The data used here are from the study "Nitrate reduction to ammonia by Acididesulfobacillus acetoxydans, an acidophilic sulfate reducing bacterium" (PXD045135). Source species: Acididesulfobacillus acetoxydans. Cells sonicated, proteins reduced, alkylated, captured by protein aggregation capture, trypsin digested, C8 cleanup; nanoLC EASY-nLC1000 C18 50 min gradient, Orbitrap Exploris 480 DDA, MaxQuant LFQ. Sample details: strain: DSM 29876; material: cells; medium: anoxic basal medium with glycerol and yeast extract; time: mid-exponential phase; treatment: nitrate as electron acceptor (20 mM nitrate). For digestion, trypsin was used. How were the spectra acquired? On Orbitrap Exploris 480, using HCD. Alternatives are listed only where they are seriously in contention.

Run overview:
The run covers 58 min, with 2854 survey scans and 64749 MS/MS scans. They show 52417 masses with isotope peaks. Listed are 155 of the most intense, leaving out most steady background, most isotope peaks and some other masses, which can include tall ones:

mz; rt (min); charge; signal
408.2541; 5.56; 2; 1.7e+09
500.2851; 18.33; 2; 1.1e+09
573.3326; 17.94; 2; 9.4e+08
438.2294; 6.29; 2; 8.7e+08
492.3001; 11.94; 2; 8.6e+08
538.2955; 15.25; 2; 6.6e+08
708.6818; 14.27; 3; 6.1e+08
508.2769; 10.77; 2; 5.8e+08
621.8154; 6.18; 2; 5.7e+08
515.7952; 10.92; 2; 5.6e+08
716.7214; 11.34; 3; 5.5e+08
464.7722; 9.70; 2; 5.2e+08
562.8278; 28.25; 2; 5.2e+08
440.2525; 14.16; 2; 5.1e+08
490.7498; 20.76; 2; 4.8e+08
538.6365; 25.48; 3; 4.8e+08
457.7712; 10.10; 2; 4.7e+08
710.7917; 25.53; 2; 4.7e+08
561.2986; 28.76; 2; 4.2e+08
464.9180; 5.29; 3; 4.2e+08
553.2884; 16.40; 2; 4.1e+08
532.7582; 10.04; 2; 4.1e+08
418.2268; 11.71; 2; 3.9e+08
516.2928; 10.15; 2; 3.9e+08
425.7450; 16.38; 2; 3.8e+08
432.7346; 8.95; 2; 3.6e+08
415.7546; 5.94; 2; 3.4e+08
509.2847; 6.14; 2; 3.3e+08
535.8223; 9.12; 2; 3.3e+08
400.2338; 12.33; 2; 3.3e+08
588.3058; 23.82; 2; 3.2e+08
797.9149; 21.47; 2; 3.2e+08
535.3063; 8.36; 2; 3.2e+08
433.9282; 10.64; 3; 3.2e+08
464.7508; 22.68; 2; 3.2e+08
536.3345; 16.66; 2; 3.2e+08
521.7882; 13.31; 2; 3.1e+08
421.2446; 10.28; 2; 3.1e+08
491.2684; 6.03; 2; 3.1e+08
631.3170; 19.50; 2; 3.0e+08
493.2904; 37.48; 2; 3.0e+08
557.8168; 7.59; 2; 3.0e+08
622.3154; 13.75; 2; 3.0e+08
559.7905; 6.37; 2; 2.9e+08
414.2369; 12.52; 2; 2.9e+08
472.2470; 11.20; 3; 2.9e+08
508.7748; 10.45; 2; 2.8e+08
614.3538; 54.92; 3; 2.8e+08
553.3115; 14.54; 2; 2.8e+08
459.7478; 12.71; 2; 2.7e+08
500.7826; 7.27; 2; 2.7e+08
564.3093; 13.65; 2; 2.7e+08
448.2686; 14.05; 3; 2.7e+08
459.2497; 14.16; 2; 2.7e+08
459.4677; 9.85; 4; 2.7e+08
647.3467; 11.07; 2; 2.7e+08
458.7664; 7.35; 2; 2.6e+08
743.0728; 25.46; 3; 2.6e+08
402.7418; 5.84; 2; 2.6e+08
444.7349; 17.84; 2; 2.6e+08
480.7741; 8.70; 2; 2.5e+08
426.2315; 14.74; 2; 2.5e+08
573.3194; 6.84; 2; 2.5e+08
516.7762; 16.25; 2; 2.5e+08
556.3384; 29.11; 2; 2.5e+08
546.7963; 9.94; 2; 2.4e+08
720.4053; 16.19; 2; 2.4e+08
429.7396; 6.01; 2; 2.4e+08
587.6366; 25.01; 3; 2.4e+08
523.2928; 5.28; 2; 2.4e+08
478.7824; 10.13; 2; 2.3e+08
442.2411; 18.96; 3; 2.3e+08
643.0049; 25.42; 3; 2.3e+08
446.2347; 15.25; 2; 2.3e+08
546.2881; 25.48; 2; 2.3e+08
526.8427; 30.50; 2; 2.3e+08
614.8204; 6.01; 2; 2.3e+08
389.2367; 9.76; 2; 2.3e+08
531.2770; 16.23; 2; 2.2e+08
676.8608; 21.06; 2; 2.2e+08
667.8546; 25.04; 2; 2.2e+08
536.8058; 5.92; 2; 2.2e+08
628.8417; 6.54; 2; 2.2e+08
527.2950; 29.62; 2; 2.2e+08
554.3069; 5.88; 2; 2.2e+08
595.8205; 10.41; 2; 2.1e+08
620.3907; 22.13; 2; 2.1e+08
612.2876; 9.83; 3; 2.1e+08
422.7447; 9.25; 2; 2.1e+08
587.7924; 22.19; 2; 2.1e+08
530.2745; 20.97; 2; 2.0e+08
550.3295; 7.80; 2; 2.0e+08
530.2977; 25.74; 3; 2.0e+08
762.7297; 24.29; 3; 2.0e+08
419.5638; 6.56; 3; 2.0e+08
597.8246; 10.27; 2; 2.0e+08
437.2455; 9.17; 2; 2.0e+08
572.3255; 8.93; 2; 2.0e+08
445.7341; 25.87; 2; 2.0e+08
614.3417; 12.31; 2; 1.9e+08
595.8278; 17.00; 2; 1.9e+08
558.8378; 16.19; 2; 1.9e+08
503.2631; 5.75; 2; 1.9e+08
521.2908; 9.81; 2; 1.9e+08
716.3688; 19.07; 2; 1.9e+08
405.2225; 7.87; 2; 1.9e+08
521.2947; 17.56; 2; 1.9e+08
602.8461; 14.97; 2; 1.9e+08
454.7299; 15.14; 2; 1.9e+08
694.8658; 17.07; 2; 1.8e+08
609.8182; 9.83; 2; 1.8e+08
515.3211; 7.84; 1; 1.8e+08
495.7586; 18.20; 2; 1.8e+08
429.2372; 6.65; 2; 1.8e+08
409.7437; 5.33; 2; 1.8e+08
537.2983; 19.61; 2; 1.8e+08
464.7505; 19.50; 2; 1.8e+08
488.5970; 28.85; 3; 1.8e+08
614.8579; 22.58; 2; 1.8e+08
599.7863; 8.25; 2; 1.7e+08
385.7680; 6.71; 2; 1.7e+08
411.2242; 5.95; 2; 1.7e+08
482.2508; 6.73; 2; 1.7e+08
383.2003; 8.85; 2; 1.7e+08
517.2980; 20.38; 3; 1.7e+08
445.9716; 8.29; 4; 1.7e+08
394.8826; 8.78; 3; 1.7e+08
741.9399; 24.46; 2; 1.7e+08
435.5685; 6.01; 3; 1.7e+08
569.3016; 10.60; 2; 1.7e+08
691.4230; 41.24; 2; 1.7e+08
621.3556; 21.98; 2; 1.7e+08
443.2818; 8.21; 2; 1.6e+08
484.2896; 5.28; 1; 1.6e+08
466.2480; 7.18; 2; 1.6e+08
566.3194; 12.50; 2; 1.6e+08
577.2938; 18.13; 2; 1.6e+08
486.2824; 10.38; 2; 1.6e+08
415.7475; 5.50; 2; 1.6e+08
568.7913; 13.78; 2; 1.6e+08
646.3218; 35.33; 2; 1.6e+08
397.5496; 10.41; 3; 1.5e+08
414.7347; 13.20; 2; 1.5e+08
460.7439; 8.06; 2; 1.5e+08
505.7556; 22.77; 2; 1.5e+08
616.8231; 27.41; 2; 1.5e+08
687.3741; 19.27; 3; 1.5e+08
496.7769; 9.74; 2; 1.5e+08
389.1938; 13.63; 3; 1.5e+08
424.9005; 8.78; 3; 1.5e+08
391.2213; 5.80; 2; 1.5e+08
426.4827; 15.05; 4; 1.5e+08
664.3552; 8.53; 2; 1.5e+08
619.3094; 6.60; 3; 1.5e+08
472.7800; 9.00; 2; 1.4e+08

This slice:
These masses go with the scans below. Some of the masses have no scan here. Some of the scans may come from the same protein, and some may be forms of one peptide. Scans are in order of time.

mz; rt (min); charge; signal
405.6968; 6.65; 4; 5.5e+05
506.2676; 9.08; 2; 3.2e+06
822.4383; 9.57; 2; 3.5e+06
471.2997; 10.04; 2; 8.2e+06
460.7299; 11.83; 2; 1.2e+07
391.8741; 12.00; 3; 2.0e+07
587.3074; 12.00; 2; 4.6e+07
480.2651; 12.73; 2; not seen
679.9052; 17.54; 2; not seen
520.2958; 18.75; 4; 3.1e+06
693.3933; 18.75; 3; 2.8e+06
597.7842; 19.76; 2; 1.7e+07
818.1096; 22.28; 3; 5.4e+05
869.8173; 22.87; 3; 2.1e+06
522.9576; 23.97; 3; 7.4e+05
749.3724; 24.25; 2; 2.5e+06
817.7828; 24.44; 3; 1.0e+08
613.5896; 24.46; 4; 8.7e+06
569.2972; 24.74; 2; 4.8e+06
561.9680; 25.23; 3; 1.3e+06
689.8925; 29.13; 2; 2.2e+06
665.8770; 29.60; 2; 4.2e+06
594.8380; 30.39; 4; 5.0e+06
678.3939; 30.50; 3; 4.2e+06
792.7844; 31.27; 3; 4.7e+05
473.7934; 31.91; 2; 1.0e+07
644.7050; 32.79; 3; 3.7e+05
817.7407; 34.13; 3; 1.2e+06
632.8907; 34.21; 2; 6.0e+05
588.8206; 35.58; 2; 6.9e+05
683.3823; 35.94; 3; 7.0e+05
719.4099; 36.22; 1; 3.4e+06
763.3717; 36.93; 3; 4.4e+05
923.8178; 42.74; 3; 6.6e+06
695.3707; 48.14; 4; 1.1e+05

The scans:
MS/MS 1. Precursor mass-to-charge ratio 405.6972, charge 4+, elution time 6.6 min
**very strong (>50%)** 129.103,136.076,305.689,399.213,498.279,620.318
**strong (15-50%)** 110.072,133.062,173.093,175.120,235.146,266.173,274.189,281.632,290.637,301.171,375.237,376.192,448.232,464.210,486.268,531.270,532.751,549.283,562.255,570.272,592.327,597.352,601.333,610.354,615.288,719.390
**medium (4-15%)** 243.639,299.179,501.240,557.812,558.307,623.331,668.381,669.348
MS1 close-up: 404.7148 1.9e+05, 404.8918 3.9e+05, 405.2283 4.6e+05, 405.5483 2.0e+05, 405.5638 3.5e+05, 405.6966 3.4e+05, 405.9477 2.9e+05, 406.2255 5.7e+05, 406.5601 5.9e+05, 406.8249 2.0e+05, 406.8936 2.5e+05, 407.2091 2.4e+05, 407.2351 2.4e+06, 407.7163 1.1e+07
Peak annotations: y(1) = 175.120; y(3) = 376.192; y(5) = 570.272; y(6) = 669.348; y(8)++ = 464.210; y(9)++ = 532.751; imm. H = 110.072; imm. Y = 136.076
Matches: {"TKYYHEEVGHNSR": 0.99}
From: DegT/DnrJ/EryC1/StrS aminotransferase family (DEACI_0259, A0A8S0VVJ4)
Likely co-fragmented peptide: RAGYTAVVSHR [z=3] - y(3) = 399.213; b(4) = 448.232; y(4) = 498.279; b(6) = 620.318; y(6) = 668.381

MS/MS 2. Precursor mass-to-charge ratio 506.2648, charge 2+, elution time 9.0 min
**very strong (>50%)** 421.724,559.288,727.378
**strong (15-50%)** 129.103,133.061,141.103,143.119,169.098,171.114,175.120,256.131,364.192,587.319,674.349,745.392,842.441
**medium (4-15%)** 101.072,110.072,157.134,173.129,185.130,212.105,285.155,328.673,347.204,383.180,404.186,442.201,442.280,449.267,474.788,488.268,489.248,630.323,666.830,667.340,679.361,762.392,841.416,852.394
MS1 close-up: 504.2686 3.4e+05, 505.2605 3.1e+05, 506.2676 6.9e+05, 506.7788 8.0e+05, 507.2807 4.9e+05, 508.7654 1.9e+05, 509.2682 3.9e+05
Peak annotations: y(1) = 175.120; y(3) = 347.204; y(5) = 559.288; y(6) = 630.323; y(7) = 727.378; y(7)++ = 364.192; y(8) = 841.416; b(2) = 171.114; b(3) = 285.155; a(2) = 143.119
Matches: {"GLNPAPDATR": 0.90}
From: Lysine--tRNA ligase (lysS, A0A8S0W1U6)

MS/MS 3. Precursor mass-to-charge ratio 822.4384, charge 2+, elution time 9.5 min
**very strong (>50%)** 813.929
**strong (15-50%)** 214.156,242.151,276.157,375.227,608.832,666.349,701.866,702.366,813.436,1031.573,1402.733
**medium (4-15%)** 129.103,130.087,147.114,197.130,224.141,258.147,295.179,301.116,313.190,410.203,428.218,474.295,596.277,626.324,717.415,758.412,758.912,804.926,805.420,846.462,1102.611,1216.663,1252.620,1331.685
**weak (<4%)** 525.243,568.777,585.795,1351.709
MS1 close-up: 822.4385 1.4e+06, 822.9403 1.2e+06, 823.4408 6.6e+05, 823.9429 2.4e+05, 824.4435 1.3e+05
Peak annotations: y(1) = 147.114; y(2) = 276.157; y(3) = 375.227; y(4) = 474.295; y(7) = 717.415; y(8) = 846.462; y(10) = 1031.573; y(11) = 1102.611; y(12) = 1216.663; y(12)++ = 608.832; y(13) = 1331.685; y(13)++ = 666.349; y(14) = 1402.733; y(14)++ = 701.866; y(15)++ = 758.412; b(2) = 242.151; b(3) = 313.190; b(4) = 428.218; b(12)++ = 585.795; y(1)-H2O = 129.103; y(1)-NH3 = 130.087; y(2)-H2O = 258.147; b(2)-H2O = 224.141; b(3)-H2O = 295.179; b(4)-H2O = 410.203; b(6)-NH3 = 596.277; b(13)-NH3 = 1252.620; b(13)-H2O++ = 626.324; b(14)-NH3 = 1351.709; a(2) = 214.156; p-H2O++ = 813.436; p-NH3++ = 813.929; int. AN[+0.9840]N = 301.116; y(14)++ 13C = 702.366; y(15)++ 13C = 758.912
Matches: {"QIAN[+0.9840]NAGKEGSVVVEK": 0.99}
From: Chaperonin GroEL (groEL, A0A8S0XW11)

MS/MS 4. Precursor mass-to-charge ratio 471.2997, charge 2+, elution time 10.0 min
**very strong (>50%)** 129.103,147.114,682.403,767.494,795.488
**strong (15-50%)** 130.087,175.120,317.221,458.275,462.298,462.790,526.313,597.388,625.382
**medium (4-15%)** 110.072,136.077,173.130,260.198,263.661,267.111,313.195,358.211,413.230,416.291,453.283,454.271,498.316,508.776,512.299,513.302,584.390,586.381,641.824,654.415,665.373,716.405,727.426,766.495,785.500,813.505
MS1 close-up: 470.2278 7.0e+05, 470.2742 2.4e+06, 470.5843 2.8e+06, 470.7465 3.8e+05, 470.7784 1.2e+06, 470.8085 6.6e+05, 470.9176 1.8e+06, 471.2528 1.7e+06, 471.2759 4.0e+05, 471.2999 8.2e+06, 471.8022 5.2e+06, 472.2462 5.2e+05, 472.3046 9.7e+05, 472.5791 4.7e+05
Peak annotations: y(1) = 147.114; y(2) = 260.198; y(3) = 317.221; y(4) = 416.291; y(8) = 785.500; b(4) = 413.230; b(5) = 526.313; b(5)++ = 263.661; b(6) = 625.382; b(6)++ = 313.195; b(7) = 682.403; b(8) = 795.488; y(1)-H2O = 129.103; y(1)-NH3 = 130.087; b(7)-NH3 = 665.373; a(5) = 498.316; a(6) = 597.388; a(8) = 767.494; p-H2O++ = 462.298; p-NH3++ = 462.790
Matches: {"RAQGLVGLK": 0.99}
From: DUF2889 domain-containing protein (DEACI_0429, A0A8S0X357)

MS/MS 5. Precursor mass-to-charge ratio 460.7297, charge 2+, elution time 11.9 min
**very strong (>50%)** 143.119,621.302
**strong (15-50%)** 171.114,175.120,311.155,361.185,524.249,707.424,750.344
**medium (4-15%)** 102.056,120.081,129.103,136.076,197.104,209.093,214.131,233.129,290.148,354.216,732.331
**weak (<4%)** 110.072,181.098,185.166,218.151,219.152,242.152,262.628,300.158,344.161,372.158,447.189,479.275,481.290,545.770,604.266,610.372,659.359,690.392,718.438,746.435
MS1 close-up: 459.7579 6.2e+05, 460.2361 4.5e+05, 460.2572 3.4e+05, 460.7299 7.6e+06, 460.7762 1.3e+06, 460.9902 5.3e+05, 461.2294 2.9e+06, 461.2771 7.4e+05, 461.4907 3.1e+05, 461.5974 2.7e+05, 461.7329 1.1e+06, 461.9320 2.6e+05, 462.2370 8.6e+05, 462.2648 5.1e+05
Peak annotations: y(1) = 175.120; y(2) = 290.148; y(3) = 361.185; y(4) = 524.249; y(4)++ = 262.628; y(5) = 621.302; y(5)++ = 311.155; y(6) = 750.344; b(2) = 171.114; b(3) = 300.158; y(3)-NH3 = 344.161; y(6)-H2O = 732.331; a(2) = 143.119; int. PYAD = 447.189; imm. E = 102.056; imm. Y = 136.076
Matches: {"GLEPYADR": 0.99}
From: Lysine--tRNA ligase (lysS, A0A8S0W1U6)

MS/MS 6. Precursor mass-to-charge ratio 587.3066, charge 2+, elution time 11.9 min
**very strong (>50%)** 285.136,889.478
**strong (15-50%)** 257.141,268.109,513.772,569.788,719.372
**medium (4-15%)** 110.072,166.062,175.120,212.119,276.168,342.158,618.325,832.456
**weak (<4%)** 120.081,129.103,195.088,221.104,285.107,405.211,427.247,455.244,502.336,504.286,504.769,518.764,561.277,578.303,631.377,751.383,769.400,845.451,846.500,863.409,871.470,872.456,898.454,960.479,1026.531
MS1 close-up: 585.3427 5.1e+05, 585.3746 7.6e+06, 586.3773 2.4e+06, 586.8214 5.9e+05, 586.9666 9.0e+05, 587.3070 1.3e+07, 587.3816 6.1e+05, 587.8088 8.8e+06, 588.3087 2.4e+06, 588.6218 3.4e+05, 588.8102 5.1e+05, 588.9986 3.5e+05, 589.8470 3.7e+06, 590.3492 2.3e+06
Peak annotations: y(1) = 175.120; y(2) = 276.168; y(3) = 405.211; y(4) = 504.286; y(5) = 618.325; y(6) = 719.372; y(7) = 832.456; y(8) = 889.478; y(9) = 1026.531; y(9)++ = 513.772; b(2) = 285.136; b(3) = 342.158; b(4) = 455.244; b(7) = 769.400; b(8) = 898.454; y(8)-H2O = 871.470; y(8)-NH3 = 872.456; y(9)-H2O++ = 504.769; a(2) = 257.141; a(4) = 427.247; p-H2O++ = 578.303; int. HG = 195.088; imm. H = 110.072; imm. F = 120.081
Matches: {"FHGLTNVETR": 0.99}
From: Lysine--tRNA ligase (lysS, A0A8S0W1U6)

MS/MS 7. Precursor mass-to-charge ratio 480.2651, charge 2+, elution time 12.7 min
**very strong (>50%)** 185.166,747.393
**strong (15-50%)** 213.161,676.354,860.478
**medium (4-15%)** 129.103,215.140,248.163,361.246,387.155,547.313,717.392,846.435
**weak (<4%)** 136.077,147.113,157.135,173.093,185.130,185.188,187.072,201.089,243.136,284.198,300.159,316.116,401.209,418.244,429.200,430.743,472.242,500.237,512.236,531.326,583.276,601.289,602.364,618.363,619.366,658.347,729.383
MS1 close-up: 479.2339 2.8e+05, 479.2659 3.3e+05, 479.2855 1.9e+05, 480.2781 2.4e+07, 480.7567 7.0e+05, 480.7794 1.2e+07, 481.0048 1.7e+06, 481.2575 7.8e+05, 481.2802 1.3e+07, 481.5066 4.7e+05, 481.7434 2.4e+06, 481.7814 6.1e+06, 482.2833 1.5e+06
Peak annotations: y(4) = 418.244; y(5) = 531.326; y(6) = 602.364; y(7) = 717.392; y(8) = 846.435; b(2) = 243.136; b(4) = 429.200; a(2) = 215.140
Matches: {"IEDALAATR": 0.90}
From: Chaperonin GroEL (groEL, A0A8S0XW11)
Likely co-fragmented peptide: VLAEGELTK [z=2] - y(1) = 147.113; b(2) = 213.161; y(2) = 248.163; b(3) = 284.198; y(3) = 361.246; y(5) = 547.313; y(6) = 676.354; y(7) = 747.393; y(8) = 860.478

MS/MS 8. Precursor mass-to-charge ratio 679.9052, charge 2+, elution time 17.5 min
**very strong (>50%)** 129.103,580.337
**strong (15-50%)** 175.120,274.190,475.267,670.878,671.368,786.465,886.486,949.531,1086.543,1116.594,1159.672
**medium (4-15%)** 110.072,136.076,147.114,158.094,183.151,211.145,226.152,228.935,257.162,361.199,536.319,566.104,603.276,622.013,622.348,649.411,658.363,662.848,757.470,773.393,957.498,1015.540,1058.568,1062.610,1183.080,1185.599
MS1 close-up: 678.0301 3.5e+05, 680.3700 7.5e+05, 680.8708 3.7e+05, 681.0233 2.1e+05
Peak annotations: y(1) = 175.120; y(2) = 274.190; y(4) = 536.319; y(5) = 649.411; y(6) = 786.465; y(7) = 949.531; y(7)++ = 475.267; y(8) = 1062.610; y(9) = 1159.672; y(9)++ = 580.337; y(1)-NH3 = 158.094; y(2)-NH3 = 257.162; int. PI-CO = 183.151; int. PI = 211.145; imm. H = 110.072; imm. Y = 136.076
Matches: {"AKPIYHLYVVR": 0.98}
From: DegT/DnrJ/EryC1/StrS aminotransferase family (DEACI_0259, A0A8S0VVJ4)
Likely co-fragmented peptide: SRTEEAVLAEVR [z=2] - b(5) = 603.276; b(9) = 957.498; y(9) = 1015.540; b(10) = 1086.543; y(10) = 1116.594

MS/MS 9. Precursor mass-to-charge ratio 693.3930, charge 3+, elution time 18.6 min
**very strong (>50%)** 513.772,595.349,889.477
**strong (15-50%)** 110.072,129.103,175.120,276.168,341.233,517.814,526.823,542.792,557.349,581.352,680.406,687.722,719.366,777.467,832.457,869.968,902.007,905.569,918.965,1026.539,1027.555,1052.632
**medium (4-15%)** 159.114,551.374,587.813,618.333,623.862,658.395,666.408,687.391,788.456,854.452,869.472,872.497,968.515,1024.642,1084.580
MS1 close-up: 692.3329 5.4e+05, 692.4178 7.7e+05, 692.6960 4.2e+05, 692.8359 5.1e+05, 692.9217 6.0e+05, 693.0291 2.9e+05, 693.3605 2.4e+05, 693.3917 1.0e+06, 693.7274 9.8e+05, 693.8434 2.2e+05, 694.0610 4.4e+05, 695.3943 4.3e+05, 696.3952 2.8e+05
Against scan 6, the neutral mass is about 904.56 Da heavier. Recurring here: scan 6's y(1), y(2), y(5), y(6), y(7), y(8), y(9) and y(9)++.
Peak annotations: y(1) = 175.120; y(2) = 276.168; y(5) = 618.333; y(6) = 719.366; y(7) = 832.457; y(8) = 889.477; y(9) = 1026.539; y(9)++ = 513.772; y(15)++ = 869.472; b(3) = 341.233; b(5) = 551.374; b(7) = 777.467; b(8) = 905.569; b(9) = 1052.632; b(9)++ = 526.823; b(10)++ = 595.349; b(11)++ = 623.862; b(12)++ = 680.406; b(16)++ = 902.007; b(9)-H2O++ = 517.814; a(9) = 1024.642; p-H2O+++ = 687.391; p-NH3+++ = 687.722; imm. H = 110.072; y(15)++ 13C = 869.968
Matches: {"ALRPLPEKFHGLTNVETR": 0.99}
From: Lysine--tRNA ligase (lysS, A0A8S0W1U6)

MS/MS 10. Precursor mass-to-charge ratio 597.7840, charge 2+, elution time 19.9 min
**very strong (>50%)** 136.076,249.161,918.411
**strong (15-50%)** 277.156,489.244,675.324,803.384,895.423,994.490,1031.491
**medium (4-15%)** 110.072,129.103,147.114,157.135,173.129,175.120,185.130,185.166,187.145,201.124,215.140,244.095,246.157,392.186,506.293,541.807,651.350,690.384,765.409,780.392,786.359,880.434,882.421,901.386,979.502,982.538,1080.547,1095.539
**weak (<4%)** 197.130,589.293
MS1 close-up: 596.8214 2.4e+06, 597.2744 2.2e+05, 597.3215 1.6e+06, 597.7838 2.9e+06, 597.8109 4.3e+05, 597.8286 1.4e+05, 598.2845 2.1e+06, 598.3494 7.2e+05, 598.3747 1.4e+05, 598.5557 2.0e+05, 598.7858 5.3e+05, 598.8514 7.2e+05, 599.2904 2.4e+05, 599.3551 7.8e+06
Peak annotations: y(1) = 175.120; y(2) = 246.157; y(4) = 489.244; y(5) = 675.324; y(6) = 803.384; y(7) = 918.411; y(8) = 1031.491; b(2) = 277.156; b(3) = 392.186; y(6)-NH3 = 786.359; y(7)-NH3 = 901.386; a(2) = 249.161; int. DQ = 244.095; imm. Y = 136.076
Matches: {"YLDQWNEAR": 0.99}
From: DegT/DnrJ/EryC1/StrS aminotransferase family (DEACI_0259, A0A8S0VVJ4)

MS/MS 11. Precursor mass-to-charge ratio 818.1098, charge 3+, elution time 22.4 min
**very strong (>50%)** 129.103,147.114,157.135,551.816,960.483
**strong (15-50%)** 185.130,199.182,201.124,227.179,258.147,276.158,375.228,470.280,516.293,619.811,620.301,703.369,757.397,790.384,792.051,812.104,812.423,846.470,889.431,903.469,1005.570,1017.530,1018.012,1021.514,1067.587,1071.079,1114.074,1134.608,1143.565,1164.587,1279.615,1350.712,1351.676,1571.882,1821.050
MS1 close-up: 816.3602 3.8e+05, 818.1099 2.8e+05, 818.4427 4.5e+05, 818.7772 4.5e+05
Relative to scan 3, the neutral mass is about 808.45 Da heavier. The peaks in common include that scan's y(1), y(2), y(3) and y(8).
Peak annotations: y(1) = 147.114; y(2) = 276.158; y(3) = 375.228; y(8) = 846.470; y(10)++ = 516.293; y(11)++ = 551.816; y(19)++ = 1005.570; y(21)++ = 1134.608; b(2) = 185.130; b(12) = 1350.712; y(1)-H2O = 129.103; y(2)-H2O = 258.147; a(2) = 157.135; p-H2O+++ = 812.104
Matches: {"ALEEPLRQIANN[+0.9840]AGKEGSVVVEK": 0.65, "ALEEPLRQIAN[+0.9840]NAGKEGSVVVEK": 0.15, "ALEEPLRQ[+0.9840]IANNAGKEGSVVVEK": 0.05}
The fragments leave the site open.
From: Chaperonin GroEL (groEL, A0A8S0XW11)

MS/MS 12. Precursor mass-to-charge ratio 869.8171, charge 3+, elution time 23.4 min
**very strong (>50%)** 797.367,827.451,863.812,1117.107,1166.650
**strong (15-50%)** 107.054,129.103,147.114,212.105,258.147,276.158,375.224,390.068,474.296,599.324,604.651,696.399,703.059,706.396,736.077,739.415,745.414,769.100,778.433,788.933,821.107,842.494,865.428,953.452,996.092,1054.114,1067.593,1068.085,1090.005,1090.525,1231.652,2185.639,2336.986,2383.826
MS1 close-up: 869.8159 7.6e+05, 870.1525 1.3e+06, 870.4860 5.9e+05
Relative to scan 3, the neutral mass is about 963.57 Da heavier. Recurring here: that scan's y(1), y(2), y(3) and y(4). Shifted by that mass, divided by the ion's charge: scan 3's b(12)++ to 1067.593 (b(20)++ here).
Peak annotations: y(1) = 147.114; y(2) = 276.158; y(3) = 375.224; y(4) = 474.296; b(5) = 599.324; b(12)++ = 696.399; b(14)++ = 788.933; b(20)++ = 1067.593; b(21)++ = 1117.107; b(22)++ = 1166.650; y(1)-H2O = 129.103; y(2)-H2O = 258.147; p-H2O+++ = 863.812; b(20)++ 13C = 1068.085
Matches: {"RALEEPLRQIANNAGKEGSVVVEK": 0.90}
From: Chaperonin GroEL (groEL, A0A8S0XW11)

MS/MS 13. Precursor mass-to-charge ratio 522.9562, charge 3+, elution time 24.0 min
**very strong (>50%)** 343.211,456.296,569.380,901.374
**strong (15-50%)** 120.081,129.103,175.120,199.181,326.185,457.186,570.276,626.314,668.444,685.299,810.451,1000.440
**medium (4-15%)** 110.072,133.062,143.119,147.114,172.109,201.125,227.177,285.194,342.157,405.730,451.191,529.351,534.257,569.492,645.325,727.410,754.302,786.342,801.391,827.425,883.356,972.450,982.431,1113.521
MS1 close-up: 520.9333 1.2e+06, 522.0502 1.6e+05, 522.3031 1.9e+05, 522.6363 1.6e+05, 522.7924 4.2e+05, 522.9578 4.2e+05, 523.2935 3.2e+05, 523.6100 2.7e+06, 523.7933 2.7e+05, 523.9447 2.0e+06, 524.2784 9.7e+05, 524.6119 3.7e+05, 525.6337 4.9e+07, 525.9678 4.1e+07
Peak annotations: no ion series assigned
Matches: unidentified
A peptide near this m/z would explain some peaks: FGHDIDTDVIIPAR [z=3] - y(1) = 175.120; b(3) = 342.157; y(3) = 343.211; y(4) = 456.296; b(4) = 457.186; y(5) = 569.380; y(6) = 668.444; b(7) = 786.342; b(8) = 901.374; b(9) = 1000.440; b(10) = 1113.521

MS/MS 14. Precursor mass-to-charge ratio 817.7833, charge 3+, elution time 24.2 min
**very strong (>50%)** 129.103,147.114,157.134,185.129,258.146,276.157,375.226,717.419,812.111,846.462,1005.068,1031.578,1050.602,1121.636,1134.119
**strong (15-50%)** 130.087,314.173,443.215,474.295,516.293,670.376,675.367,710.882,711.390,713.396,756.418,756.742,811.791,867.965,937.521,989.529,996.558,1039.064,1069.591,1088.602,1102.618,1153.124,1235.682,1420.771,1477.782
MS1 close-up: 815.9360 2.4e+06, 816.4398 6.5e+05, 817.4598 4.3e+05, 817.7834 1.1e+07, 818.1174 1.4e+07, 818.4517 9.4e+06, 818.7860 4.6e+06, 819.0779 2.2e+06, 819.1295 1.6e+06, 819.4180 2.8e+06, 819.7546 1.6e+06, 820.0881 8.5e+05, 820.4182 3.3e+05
Against scan 12, this peptide measures about 156.10 Da lighter. Recurring here: scan 12's y(1), y(2), y(3) and y(4). Moved by the same mass, divided by the ion's charge: scan 12's b(5) to 443.215 (b(4) here), b(14)++ to 710.882 (b(13)++ here), b(20)++ to 989.529 (b(19)++ here), b(21)++ to 1039.064 (b(20)++ here), b(22)++ to 1088.602 (b(21)++ here).
Peak annotations: y(1) = 147.114; y(2) = 276.157; y(3) = 375.226; y(4) = 474.295; y(7) = 717.419; y(8) = 846.462; y(10) = 1031.578; y(10)++ = 516.293; y(11) = 1102.618; y(19)++ = 1005.068; y(20)++ = 1069.591; y(20)+++ = 713.396; y(21)++ = 1134.119; b(2) = 185.129; b(3) = 314.173; b(4) = 443.215; b(8) = 937.521; b(9) = 1050.602; b(10) = 1121.636; b(11) = 1235.682; b(12)++ = 675.367; b(13) = 1420.771; b(13)++ = 710.882; b(14) = 1477.782; b(16)++ = 867.965; b(19)++ = 989.529; b(20)++ = 1039.064; b(21)++ = 1088.602; b(22)++ = 1153.124; y(1)-H2O = 129.103; y(1)-NH3 = 130.087; y(2)-H2O = 258.146; y(19)-NH3++ = 996.558; a(2) = 157.134; p-NH3+++ = 812.111; b(13)++ 13C = 711.390
Matches: {"ALEEPLRQIANNAGKEGSVVVEK": 0.99}
From: Chaperonin GroEL (groEL, A0A8S0XW11)

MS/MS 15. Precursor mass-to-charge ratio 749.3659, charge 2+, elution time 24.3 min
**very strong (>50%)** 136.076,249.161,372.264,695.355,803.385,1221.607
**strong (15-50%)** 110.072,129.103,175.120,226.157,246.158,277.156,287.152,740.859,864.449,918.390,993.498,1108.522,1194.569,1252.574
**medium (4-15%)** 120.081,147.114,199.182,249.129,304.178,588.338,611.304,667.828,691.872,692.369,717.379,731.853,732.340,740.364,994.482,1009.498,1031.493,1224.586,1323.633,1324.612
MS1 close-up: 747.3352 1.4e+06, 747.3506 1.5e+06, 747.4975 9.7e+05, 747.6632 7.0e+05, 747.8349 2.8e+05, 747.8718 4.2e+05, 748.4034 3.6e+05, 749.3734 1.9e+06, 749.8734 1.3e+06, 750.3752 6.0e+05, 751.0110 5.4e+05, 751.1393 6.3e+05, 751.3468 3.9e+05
Compared with scan 10, this peptide measures about 303.16 Da heavier. Shared peaks include that scan's y(1), y(2), y(6) and y(8). Shifted by that mass: scan 10's b(3) to 695.355 (b(5) here).
Peak annotations: y(1) = 175.120; y(2) = 246.158; y(6) = 803.385; y(8) = 1031.493; y(9) = 1194.569; b(2) = 304.178; b(5) = 695.355; b(7) = 1009.498; b(9) = 1252.574; b(10) = 1323.633; b(2)-NH3 = 287.152; a(9) = 1224.586; p-H2O++ = 740.364; p-NH3++ = 740.859; imm. F = 120.081; imm. Y = 136.076
Matches: {"FRYLDQWNEAR": 0.99}
From: DegT/DnrJ/EryC1/StrS aminotransferase family (DEACI_0259, A0A8S0VVJ4)
Likely co-fragmented peptide: YILDEFETDPKK [z=2] - y(1) = 147.114; b(2) = 277.156; y(3) = 372.264; y(5) = 588.338; y(6) = 717.379; y(7) = 864.449; y(8) = 993.498; y(9) = 1108.522; y(10) = 1221.607

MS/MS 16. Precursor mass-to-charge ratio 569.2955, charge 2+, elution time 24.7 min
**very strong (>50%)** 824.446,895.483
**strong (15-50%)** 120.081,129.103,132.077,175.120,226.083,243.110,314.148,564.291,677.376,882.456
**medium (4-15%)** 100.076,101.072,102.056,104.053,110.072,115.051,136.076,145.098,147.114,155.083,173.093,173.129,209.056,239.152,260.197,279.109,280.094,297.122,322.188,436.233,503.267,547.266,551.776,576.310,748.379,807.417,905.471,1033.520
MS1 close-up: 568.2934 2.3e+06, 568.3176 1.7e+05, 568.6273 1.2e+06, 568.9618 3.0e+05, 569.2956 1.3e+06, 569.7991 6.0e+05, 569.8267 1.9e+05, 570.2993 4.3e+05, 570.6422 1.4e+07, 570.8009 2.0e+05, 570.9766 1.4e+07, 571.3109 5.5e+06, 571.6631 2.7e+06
Peak annotations: y(1) = 175.120; y(2) = 322.188; y(3) = 436.233; y(4) = 564.291; y(5) = 677.376; y(6) = 824.446; y(7) = 895.483; b(2) = 243.110; b(3) = 314.148; y(4)-NH3 = 547.266; y(6)-NH3 = 807.417; b(2)-NH3 = 226.083; b(3)-NH3 = 297.122; int. FLQN = 503.267; imm. Q = 101.072; imm. F = 120.081
Matches: {"NQAFLQNFR": 0.99}
From: ABC transporter (DEACI_1323, A0A8S0X4A8)

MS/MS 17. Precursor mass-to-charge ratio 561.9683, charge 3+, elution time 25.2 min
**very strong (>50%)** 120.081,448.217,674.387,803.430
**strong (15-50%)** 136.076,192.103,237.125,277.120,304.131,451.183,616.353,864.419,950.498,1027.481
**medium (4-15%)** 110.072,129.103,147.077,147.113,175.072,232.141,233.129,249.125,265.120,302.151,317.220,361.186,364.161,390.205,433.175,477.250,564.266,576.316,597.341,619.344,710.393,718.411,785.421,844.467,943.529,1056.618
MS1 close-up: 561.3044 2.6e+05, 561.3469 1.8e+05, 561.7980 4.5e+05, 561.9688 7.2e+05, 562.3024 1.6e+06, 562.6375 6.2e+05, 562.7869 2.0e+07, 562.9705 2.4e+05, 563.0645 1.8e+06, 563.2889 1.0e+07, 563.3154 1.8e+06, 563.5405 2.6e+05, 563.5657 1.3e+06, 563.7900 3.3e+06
Peak annotations: y(1) = 147.113; y(6) = 616.353; y(8) = 844.467; y(9) = 943.529; y(10) = 1056.618; y(11)++ = 597.341; y(13)++ = 710.393; b(2) = 265.120; y(1)-H2O = 129.103; a(2) = 237.125; int. PEH = 364.161; int. PEHI = 477.250; int. PEHIV = 576.316; imm. H = 110.072; imm. Y = 136.076
Matches: {"YTPEHIVLDPVMAAK": 0.99}
From: Hydroxymethylpyrimidine/phosphomethylpyrimidine kinase (DEACI_1408, A0A8S0X4U2)
Likely co-fragmented peptide: SSFELLSEGR [z=2] - b(2) = 175.072; y(2) = 232.141; y(3) = 361.186; y(4) = 448.217; b(4) = 451.183; b(5) = 564.266; y(6) = 674.387; y(7) = 803.430; y(8) = 950.498

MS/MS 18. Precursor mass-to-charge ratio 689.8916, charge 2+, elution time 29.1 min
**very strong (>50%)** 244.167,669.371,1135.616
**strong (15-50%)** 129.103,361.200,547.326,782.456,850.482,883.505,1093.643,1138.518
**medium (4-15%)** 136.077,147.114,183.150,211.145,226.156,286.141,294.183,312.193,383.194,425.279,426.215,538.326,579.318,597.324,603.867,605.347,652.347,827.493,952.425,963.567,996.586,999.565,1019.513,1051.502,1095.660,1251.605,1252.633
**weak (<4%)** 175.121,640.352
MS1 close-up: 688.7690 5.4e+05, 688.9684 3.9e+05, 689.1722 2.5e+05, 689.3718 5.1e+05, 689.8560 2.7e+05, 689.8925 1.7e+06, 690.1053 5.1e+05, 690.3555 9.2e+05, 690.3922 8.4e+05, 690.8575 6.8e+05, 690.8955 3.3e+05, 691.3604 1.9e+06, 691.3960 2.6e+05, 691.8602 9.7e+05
Peak annotations: y(1) = 147.114; y(2) = 244.167; y(6) = 669.371; y(7) = 782.456; y(8) = 883.505; y(9) = 996.586; y(10) = 1093.643; y(10)++ = 547.326; y(11)++ = 603.867; b(3) = 286.141; b(4) = 383.194; b(6) = 597.324; b(11) = 1135.616; y(1)-H2O = 129.103; y(2)-H2O = 226.156; y(6)-NH3 = 652.347; b(6)-H2O = 579.318; int. LP-CO = 183.150; int. LP = 211.145; int. PLT-H2O = 294.183; int. PLT = 312.193; int. LPLT = 425.279; int. PGRD = 426.215
Matches: {"GDLPLTLPGRDPK": 0.99}
From: DegT/DnrJ/EryC1/StrS aminotransferase family (DEACI_0259, A0A8S0VVJ4)

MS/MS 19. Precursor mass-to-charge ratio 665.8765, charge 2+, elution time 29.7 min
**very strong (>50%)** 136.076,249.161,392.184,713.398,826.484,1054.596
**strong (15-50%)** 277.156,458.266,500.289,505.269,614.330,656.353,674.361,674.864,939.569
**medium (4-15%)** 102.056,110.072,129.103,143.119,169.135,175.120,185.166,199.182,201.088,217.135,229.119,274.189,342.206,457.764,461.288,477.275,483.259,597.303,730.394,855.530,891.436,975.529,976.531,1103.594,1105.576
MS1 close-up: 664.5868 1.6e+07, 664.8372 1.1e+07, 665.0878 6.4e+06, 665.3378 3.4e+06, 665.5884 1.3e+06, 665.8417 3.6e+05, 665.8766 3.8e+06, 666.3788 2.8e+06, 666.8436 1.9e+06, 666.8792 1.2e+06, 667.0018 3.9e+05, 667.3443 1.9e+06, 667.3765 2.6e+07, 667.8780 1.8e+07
Peak annotations: y(1) = 175.120; y(2) = 274.189; y(4) = 500.289; y(5) = 614.330; y(6) = 713.398; y(7) = 826.484; y(8) = 939.569; y(9) = 1054.596; b(2) = 277.156; b(3) = 392.184; b(4) = 505.269; y(4)-NH3 = 483.259; y(5)-NH3 = 597.303; a(2) = 249.161; a(4) = 477.275; int. ID = 229.119; int. IDL = 342.206; imm. E = 102.056; imm. Y = 136.076
Matches: {"YIDLIVNPEVR": 0.99}
From: Lysine--tRNA ligase (lysS, A0A8S0W1U6)

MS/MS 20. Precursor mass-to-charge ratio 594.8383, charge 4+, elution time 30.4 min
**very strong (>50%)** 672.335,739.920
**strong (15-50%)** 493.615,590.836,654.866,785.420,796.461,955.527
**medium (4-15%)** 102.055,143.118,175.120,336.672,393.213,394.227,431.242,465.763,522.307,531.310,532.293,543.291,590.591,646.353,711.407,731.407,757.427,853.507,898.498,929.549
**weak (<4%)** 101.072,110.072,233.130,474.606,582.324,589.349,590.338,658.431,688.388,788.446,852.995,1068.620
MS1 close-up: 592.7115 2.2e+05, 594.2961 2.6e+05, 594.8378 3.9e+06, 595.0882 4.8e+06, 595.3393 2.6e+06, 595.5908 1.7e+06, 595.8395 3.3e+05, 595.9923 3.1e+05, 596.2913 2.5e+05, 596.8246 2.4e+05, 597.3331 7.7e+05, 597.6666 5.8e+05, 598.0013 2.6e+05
Peak annotations: y(1) = 175.120; y(4) = 532.293; y(5) = 688.388; y(7)++ = 465.763; y(8)++ = 522.307; y(9)++ = 590.836; y(9)+++ = 394.227; y(10)++ = 654.866; y(11)++ = 711.407; y(11)+++ = 474.606; y(12)++ = 739.920; y(12)+++ = 493.615; y(13)++ = 796.461; y(13)+++ = 531.310; y(14)++ = 852.995; b(5) = 543.291; b(6) = 672.335; b(6)++ = 336.672; b(7) = 785.420; b(7)++ = 393.213; b(8) = 898.498; b(9) = 955.527; b(10) = 1068.620; y(9)-NH3++ = 582.324; y(10)-NH3++ = 646.353; y(12)-NH3++ = 731.407; a(7) = 757.427; p-H2O++++ = 590.338; imm. Q = 101.072; imm. E = 102.055; imm. H = 110.072; p-H2O++++ 13C = 590.591
Matches: {"VRDTAELLGIQHLLERPPYR": 0.99}
From: ABC transporter (DEACI_1323, A0A8S0X4A8)

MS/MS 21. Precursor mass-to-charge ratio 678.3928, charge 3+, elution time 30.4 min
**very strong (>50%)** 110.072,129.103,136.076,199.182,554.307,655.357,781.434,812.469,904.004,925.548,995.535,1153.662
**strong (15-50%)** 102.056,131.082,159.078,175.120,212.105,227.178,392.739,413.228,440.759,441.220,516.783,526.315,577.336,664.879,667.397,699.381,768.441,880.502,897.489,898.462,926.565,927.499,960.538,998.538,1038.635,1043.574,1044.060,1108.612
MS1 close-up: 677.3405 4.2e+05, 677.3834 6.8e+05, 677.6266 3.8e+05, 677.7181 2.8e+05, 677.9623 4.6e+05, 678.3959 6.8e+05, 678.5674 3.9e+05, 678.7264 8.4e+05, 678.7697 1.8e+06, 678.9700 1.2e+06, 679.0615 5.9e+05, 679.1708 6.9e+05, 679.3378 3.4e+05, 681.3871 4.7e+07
Peak annotations: y(1) = 175.120; y(3) = 441.220; y(4) = 554.307; y(5) = 667.397; y(6) = 781.434; y(7) = 880.502; y(7)++ = 440.759; y(8) = 995.535; y(9) = 1108.612; y(15)++ = 904.004; y(16)++ = 960.538; b(2) = 227.178; b(6) = 699.381; b(7) = 812.469; b(8) = 925.548; b(9) = 1038.635; b(10) = 1153.662; b(10)++ = 577.336; y(3)-H2O++ = 212.105; a(2) = 199.182; imm. E = 102.056; imm. H = 110.072
Matches: {"ILSDRNLLLDVNLIHER": 0.99}
From: ABC transporter (DEACI_1323, A0A8S0X4A8)
Likely co-fragmented peptide: SALPNSEILIHQPLIGGHGLSGQATEIEIHTR [z=5] - b(2) = 159.078; y(3) = 413.228; y(4) = 526.315; y(5) = 655.357; y(6) = 768.441

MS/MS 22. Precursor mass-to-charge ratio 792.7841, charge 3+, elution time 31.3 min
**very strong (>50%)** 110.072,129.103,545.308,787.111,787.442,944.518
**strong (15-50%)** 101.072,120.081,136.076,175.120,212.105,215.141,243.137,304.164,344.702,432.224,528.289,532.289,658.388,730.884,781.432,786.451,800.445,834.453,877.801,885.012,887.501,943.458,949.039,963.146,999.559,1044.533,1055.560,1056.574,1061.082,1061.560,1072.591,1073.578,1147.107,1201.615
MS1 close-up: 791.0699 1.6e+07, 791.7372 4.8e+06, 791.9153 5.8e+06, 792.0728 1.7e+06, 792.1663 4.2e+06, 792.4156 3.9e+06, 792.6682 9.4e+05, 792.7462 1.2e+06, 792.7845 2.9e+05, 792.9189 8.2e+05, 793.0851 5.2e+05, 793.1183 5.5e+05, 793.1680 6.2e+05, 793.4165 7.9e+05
Peak annotations: y(1) = 175.120; y(4) = 532.289; y(5)++ = 344.702; y(18)++ = 1061.082; y(13)-H2O++ = 787.442; y(16)-NH3++ = 944.518; p-NH3+++ = 787.111; imm. Q = 101.072; imm. H = 110.072; imm. Y = 136.076
Matches: {"VRDTAELLGIQHLLERPPYR": 0.60, "other": 0.40}
From: ABC transporter (DEACI_1323, A0A8S0X4A8), if the peptide is right

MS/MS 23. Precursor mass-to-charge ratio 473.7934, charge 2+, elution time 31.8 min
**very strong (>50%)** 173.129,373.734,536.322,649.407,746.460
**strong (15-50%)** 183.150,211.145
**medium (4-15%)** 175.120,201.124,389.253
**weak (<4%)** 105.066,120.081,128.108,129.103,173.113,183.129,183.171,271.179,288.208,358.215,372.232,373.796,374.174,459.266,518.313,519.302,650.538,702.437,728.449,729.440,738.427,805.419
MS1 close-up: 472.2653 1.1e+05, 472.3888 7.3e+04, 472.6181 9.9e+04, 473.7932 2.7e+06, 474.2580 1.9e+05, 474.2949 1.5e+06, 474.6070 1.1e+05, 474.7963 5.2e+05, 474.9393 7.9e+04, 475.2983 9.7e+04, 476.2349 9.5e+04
Peak annotations: y(1) = 175.120; y(2) = 288.208; y(3) = 389.253; y(4) = 536.322; y(5) = 649.407; y(6) = 746.460; y(6)++ = 373.734; b(2) = 201.124; y(2)-NH3 = 271.179; y(4)-H2O = 518.313; y(6)-H2O = 728.449; y(6)-NH3 = 729.440; a(2) = 173.129; int. IP-CO = 183.150; int. IP = 211.145; int. PLF = 358.215; int. PLFT = 459.266; imm. F = 120.081
Matches: {"SIPLFTLR": 0.99}
From: ABC transporter (DEACI_1323, A0A8S0X4A8)

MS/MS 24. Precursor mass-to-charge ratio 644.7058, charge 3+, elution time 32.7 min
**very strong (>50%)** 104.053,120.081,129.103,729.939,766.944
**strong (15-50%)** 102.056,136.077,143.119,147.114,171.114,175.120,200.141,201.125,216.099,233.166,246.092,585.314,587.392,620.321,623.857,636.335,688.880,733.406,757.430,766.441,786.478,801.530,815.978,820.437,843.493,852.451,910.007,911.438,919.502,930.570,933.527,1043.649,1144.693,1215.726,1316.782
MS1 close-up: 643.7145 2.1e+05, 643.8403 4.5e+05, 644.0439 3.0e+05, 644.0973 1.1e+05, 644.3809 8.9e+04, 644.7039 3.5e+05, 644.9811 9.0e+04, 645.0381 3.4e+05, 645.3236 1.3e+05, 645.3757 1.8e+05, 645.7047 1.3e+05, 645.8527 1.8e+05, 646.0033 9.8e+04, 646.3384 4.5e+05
Peak annotations: y(1) = 147.114; y(6) = 587.392; y(8) = 801.530; y(9) = 930.570; y(10) = 1043.649; y(11) = 1144.693; y(12) = 1215.726; y(13) = 1316.782; y(15)++ = 766.441; y(16)++ = 815.978; y(18)++ = 910.007; b(2) = 171.114; y(1)-H2O = 129.103; y(15)-H2O++ = 757.430; a(2) = 143.119; imm. E = 102.056; imm. M = 104.053; y(15)++ 13C = 766.944
Matches: {"IGMVSQTATIETIAGALKK": 0.99}
From: Hydroxymethylpyrimidine/phosphomethylpyrimidine kinase (DEACI_1408, A0A8S0X4U2)
Likely co-fragmented peptide: ELNLSIGGMSLR [z=2] - y(1) = 175.120; y(6) = 620.321; y(7) = 733.406; y(8) = 820.437; y(9) = 933.527

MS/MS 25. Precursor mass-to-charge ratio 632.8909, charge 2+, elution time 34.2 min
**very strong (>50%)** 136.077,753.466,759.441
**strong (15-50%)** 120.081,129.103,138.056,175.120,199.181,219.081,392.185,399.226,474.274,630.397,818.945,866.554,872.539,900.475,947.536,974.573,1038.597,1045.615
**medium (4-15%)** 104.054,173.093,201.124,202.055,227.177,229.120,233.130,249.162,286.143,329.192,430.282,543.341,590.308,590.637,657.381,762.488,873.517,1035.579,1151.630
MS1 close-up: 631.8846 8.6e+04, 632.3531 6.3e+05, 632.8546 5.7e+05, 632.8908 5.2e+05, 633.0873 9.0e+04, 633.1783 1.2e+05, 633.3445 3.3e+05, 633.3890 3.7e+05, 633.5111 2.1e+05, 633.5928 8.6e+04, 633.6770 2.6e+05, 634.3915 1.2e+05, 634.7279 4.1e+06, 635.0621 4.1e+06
Peak annotations: y(1) = 175.120; y(3) = 329.192; y(7) = 753.466; y(8) = 866.554; y(10) = 1038.597; b(2) = 227.177; b(4) = 399.226; a(2) = 199.181; int. LGD = 286.143
Matches: {"LLGDLPLTLPGR": 0.90}
From: DegT/DnrJ/EryC1/StrS aminotransferase family (DEACI_0259, A0A8S0VVJ4)
Likely co-fragmented peptide: LDYLESLALAR [z=2] - b(2) = 229.120; b(3) = 392.185; y(4) = 430.282; y(6) = 630.397; y(7) = 759.441

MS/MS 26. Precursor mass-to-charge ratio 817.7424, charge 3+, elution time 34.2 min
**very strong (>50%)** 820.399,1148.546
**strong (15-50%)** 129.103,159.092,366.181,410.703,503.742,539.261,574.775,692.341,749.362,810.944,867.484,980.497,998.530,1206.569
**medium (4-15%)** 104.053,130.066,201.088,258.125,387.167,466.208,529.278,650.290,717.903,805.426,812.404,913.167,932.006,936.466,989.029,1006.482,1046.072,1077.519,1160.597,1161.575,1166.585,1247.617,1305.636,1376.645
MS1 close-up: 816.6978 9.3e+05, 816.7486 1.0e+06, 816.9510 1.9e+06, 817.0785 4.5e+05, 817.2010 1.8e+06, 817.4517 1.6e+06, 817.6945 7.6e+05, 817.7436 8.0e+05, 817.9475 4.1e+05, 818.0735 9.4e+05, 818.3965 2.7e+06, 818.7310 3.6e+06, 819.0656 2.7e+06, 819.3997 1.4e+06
Peak annotations: y(11)++ = 717.903; y(12)++ = 810.944; y(13)++ = 867.484; y(14)++ = 932.006; y(15)++ = 989.029; y(18)++ = 1160.597; imm. M = 104.053; imm. W = 159.092
Matches: {"MDNNNELWQVRLDKIEMFR": 0.90}
From: Lysine--tRNA ligase (lysS, A0A8S0W1U6)
Likely co-fragmented peptide: HAAADPSVAWAEVPDMLYGNNPK [z=3] - b(5) = 466.208; y(5) = 529.278; b(7) = 650.290; y(6) = 692.341; b(8) = 749.362; y(7) = 805.426; b(9) = 820.399; y(8) = 936.466; b(10) = 1006.482; b(11) = 1077.519; y(10) = 1148.546; b(12) = 1206.569; y(11) = 1247.617; b(13) = 1305.636

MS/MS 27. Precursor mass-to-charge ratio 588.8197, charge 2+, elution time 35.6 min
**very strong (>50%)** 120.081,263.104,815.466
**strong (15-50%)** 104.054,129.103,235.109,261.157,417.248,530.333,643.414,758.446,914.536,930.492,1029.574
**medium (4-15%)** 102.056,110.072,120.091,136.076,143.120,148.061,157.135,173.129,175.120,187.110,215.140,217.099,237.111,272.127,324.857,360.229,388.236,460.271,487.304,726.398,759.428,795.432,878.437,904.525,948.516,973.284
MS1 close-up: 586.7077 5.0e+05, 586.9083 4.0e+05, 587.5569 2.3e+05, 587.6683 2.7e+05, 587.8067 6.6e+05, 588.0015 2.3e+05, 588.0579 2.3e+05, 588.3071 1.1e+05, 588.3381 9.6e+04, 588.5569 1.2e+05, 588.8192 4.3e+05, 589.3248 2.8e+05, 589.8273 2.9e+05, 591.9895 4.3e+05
Peak annotations: y(3) = 261.157; y(4) = 360.229; y(5) = 417.248; y(6) = 530.333; y(7) = 643.414; y(8) = 758.446; y(9) = 815.466; y(10) = 914.536; b(2) = 263.104; y(1)-H2O = 129.103; y(2)-NH3 = 187.110; a(2) = 235.109; int. DVG = 272.127; imm. F = 120.081
Matches: {"FDVGDILGVGGK": 0.99}
From: Lysine--tRNA ligase (lysS, A0A8S0W1U6)

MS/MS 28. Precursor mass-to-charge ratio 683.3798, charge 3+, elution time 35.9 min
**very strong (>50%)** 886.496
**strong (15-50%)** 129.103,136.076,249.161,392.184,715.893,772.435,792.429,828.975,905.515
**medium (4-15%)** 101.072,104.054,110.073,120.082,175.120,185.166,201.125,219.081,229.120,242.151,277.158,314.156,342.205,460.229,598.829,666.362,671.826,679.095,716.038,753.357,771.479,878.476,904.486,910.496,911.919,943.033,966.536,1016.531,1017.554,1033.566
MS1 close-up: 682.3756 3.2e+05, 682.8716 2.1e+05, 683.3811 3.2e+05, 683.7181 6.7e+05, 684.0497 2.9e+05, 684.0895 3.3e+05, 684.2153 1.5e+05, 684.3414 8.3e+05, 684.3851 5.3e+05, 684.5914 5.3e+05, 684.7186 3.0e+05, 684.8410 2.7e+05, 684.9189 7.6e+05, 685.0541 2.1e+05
Compared with scan 19, this peptide measures about 717.38 Da heavier. The peaks in common include scan 19's b(2), b(3) and y(1).
Peak annotations: y(1) = 175.120; y(11)++ = 666.362; y(12)++ = 715.893; y(13)++ = 772.435; y(14)++ = 828.975; y(15)++ = 886.496; y(16)++ = 943.033; b(2) = 277.158; b(3) = 392.184; b(8)-H2O = 910.496; b(15)-NH3++ = 878.476; a(2) = 249.161; int. VT = 201.125; int. ID = 229.120; int. IDL = 342.205; imm. F = 120.082; imm. Y = 136.076
Matches: {"YIDLIVNPEVRDVFVTR": 0.90}
From: Lysine--tRNA ligase (lysS, A0A8S0W1U6)

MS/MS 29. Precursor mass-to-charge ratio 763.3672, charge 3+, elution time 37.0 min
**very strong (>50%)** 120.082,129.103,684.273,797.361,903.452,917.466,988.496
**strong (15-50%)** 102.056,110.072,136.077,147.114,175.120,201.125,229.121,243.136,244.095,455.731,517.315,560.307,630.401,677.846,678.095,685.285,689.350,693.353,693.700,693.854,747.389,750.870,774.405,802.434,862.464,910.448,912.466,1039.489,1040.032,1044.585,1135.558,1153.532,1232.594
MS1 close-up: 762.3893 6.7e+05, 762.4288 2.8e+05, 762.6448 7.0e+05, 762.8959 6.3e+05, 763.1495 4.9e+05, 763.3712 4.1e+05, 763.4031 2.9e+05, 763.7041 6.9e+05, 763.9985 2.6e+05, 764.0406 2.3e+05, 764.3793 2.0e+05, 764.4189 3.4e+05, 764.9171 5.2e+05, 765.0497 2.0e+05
Peak annotations: y(1) = 147.114; y(5) = 560.307; y(6) = 689.350; y(7) = 802.434; y(8) = 917.466; y(9) = 988.496; y(10) = 1135.558; b(6) = 684.273; b(7) = 797.361; b(8) = 910.448; b(8)++ = 455.731; b(9) = 1039.489; b(10) = 1153.532; y(1)-H2O = 129.103; y(4)-H2O++ = 243.136; y(11)-NH3 = 1232.594; int. DI-CO = 201.125; int. DI = 229.121; int. QD = 244.095; imm. E = 102.056; imm. H = 110.072; imm. F = 120.082
Matches: {"THMAQDIIENFADLEGQEVK": 0.90}
From: Lysine--tRNA ligase (lysS, A0A8S0W1U6)

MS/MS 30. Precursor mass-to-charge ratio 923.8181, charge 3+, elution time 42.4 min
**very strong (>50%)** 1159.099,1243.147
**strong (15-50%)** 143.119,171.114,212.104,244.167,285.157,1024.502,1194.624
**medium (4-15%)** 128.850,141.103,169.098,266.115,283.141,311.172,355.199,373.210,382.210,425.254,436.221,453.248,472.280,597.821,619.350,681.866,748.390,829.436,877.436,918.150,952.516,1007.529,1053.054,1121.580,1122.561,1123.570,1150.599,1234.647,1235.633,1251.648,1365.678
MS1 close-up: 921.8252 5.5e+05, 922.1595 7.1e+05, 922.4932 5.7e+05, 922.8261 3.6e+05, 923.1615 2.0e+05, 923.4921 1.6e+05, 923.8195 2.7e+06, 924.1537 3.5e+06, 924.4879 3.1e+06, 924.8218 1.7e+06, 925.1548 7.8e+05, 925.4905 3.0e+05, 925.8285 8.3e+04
Relative to scan 2, this peptide measures about 1757.92 Da heavier. Shared peaks include scan 2's b(2) and b(3). Shifted by that mass, divided by the ion's charge: scan 2's y(7)++ to 1243.147 (y(22)++ here).
Peak annotations: y(2) = 244.167; y(3) = 373.210; y(4) = 472.280; y(5) = 619.350; y(6) = 748.390; y(7) = 877.436; y(8) = 1024.502; y(9) = 1123.570; y(11) = 1365.678; y(18)++ = 1053.054; y(20)++ = 1159.099; y(21)++ = 1194.624; y(22)++ = 1243.147; b(2) = 171.114; b(3) = 285.157; b(4) = 382.210; b(5) = 453.248; y(3)-H2O = 355.199; y(20)-NH3++ = 1150.599; b(5)-NH3 = 436.221; a(2) = 143.119; a(5) = 425.254; int. PA-CO = 141.103; int. PA = 169.098; int. NP = 212.104; int. NPA = 283.141
Matches: {"GLNPAPDATRGQIINQVFEEFVEPK": 0.99}
From: Lysine--tRNA ligase (lysS, A0A8S0W1U6)

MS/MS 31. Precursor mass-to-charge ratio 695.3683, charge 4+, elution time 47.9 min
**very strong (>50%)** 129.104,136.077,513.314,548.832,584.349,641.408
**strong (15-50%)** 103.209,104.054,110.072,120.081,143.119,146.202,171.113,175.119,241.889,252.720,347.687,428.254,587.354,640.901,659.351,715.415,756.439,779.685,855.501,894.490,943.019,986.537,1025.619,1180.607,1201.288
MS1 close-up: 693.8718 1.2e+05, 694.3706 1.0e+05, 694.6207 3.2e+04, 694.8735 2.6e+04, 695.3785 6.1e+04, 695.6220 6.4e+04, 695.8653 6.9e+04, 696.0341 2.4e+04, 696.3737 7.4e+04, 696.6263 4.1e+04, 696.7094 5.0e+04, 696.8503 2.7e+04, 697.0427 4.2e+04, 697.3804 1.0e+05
Peak annotations: y(1) = 175.119; y(6) = 641.408; y(7) = 756.439; y(8) = 855.501; y(8)++ = 428.254; y(10) = 1025.619; y(10)++ = 513.314; y(11)++ = 548.832; y(12)++ = 584.349; b(2) = 171.113; b(7) = 659.351; a(2) = 143.119; imm. M = 104.054; imm. F = 120.081; imm. Y = 136.077
Matches: {"GIGFNAVTEAYEDMIAAGIVDPAKVAR": 0.90}
From: Chaperonin GroEL (groEL, A0A8S0XW11)

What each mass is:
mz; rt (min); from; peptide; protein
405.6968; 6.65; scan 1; TKYYHEEVGHNSR; DegT/DnrJ/EryC1/StrS aminotransferase family (A0A8S0VVJ4)
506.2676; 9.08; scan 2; GLNPAPDATR; lysS
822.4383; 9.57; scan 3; QIAN[+0.9840]NAGKEGSVVVEK; groEL
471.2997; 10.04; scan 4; RAQGLVGLK; DUF2889 domain-containing protein (A0A8S0X357)
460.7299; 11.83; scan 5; GLEPYADR; lysS
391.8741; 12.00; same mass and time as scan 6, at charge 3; FHGLTNVETR; lysS
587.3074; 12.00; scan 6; FHGLTNVETR; lysS
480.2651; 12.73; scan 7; IEDALAATR; groEL
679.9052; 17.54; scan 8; AKPIYHLYVVR; DegT/DnrJ/EryC1/StrS aminotransferase family (A0A8S0VVJ4)
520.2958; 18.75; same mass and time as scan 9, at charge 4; ALRPLPEKFHGLTNVETR; lysS
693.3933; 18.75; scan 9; ALRPLPEKFHGLTNVETR; lysS
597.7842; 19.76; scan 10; YLDQWNEAR; DegT/DnrJ/EryC1/StrS aminotransferase family (A0A8S0VVJ4)
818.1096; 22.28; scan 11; ALEEPLRQIANN[+0.9840]AGKEGSVVVEK (site uncertain); groEL
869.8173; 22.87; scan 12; RALEEPLRQIANNAGKEGSVVVEK; groEL
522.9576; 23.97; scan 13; no label; -
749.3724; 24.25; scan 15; FRYLDQWNEAR; DegT/DnrJ/EryC1/StrS aminotransferase family (A0A8S0VVJ4)
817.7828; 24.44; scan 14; ALEEPLRQIANNAGKEGSVVVEK; groEL
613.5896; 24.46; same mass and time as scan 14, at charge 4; ALEEPLRQIANNAGKEGSVVVEK; groEL
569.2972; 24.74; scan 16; NQAFLQNFR; ABC transporter (A0A8S0X4A8)
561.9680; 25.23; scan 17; YTPEHIVLDPVMAAK; Hydroxymethylpyrimidine/phosphomethylpyrimidine kinase (A0A8S0X4U2)
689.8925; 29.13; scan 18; GDLPLTLPGRDPK; DegT/DnrJ/EryC1/StrS aminotransferase family (A0A8S0VVJ4)
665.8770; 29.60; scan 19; YIDLIVNPEVR; lysS
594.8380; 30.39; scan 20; VRDTAELLGIQHLLERPPYR; ABC transporter (A0A8S0X4A8)
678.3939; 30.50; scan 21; ILSDRNLLLDVNLIHER; ABC transporter (A0A8S0X4A8)
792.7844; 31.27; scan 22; VRDTAELLGIQHLLERPPYR (uncertain); ABC transporter (A0A8S0X4A8), if the peptide is right
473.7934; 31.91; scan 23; SIPLFTLR; ABC transporter (A0A8S0X4A8)
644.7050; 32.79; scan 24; IGMVSQTATIETIAGALKK; Hydroxymethylpyrimidine/phosphomethylpyrimidine kinase (A0A8S0X4U2)
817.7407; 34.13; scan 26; MDNNNELWQVRLDKIEMFR; lysS
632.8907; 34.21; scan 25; LLGDLPLTLPGR; DegT/DnrJ/EryC1/StrS aminotransferase family (A0A8S0VVJ4)
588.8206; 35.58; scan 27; FDVGDILGVGGK; lysS
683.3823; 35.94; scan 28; YIDLIVNPEVRDVFVTR; lysS
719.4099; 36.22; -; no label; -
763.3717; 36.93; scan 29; THMAQDIIENFADLEGQEVK; lysS
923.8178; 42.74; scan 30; GLNPAPDATRGQIINQVFEEFVEPK; lysS
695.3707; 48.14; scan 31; GIGFNAVTEAYEDMIAAGIVDPAKVAR; groEL

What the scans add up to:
- Scans 1, 8, 10, 15, 18 and 25: 6 peptides of DegT/DnrJ/EryC1/StrS aminotransferase family (DEACI_0259, A0A8S0VVJ4). These scans cover residues 218-230, 243-253 and 263-288 of its 366 residues.
- Scans 2, 5, 6, 9, 19, 26, 27, 28, 29 and 30: 10 peptides of Lysine--tRNA ligase (lysS, A0A8S0W1U6). These scans cover residues 1-19, 22-29, 33-52, 98-109, 131-148, 153-169 and 340-364 of its 492 residues.
- Scans 3, 7, 11, 12, 14 and 31: 5 peptides of Chaperonin GroEL (groEL, A0A8S0XW11). These scans cover residues 394-402, 442-465 and 472-498 of its 546 residues.
- Scans 16, 20, 21 and 23: 4 peptides of ABC transporter (DEACI_1323, A0A8S0X4A8). These scans cover residues 4-11, 79-87, 128-147 and 235-251 of its 263 residues. Scan 22 may belong here too.
- Scans 17 and 24: 2 peptides of Hydroxymethylpyrimidine/phosphomethylpyrimidine kinase (DEACI_1408, A0A8S0X4U2). These scans cover residues 76-109 of its 267 residues.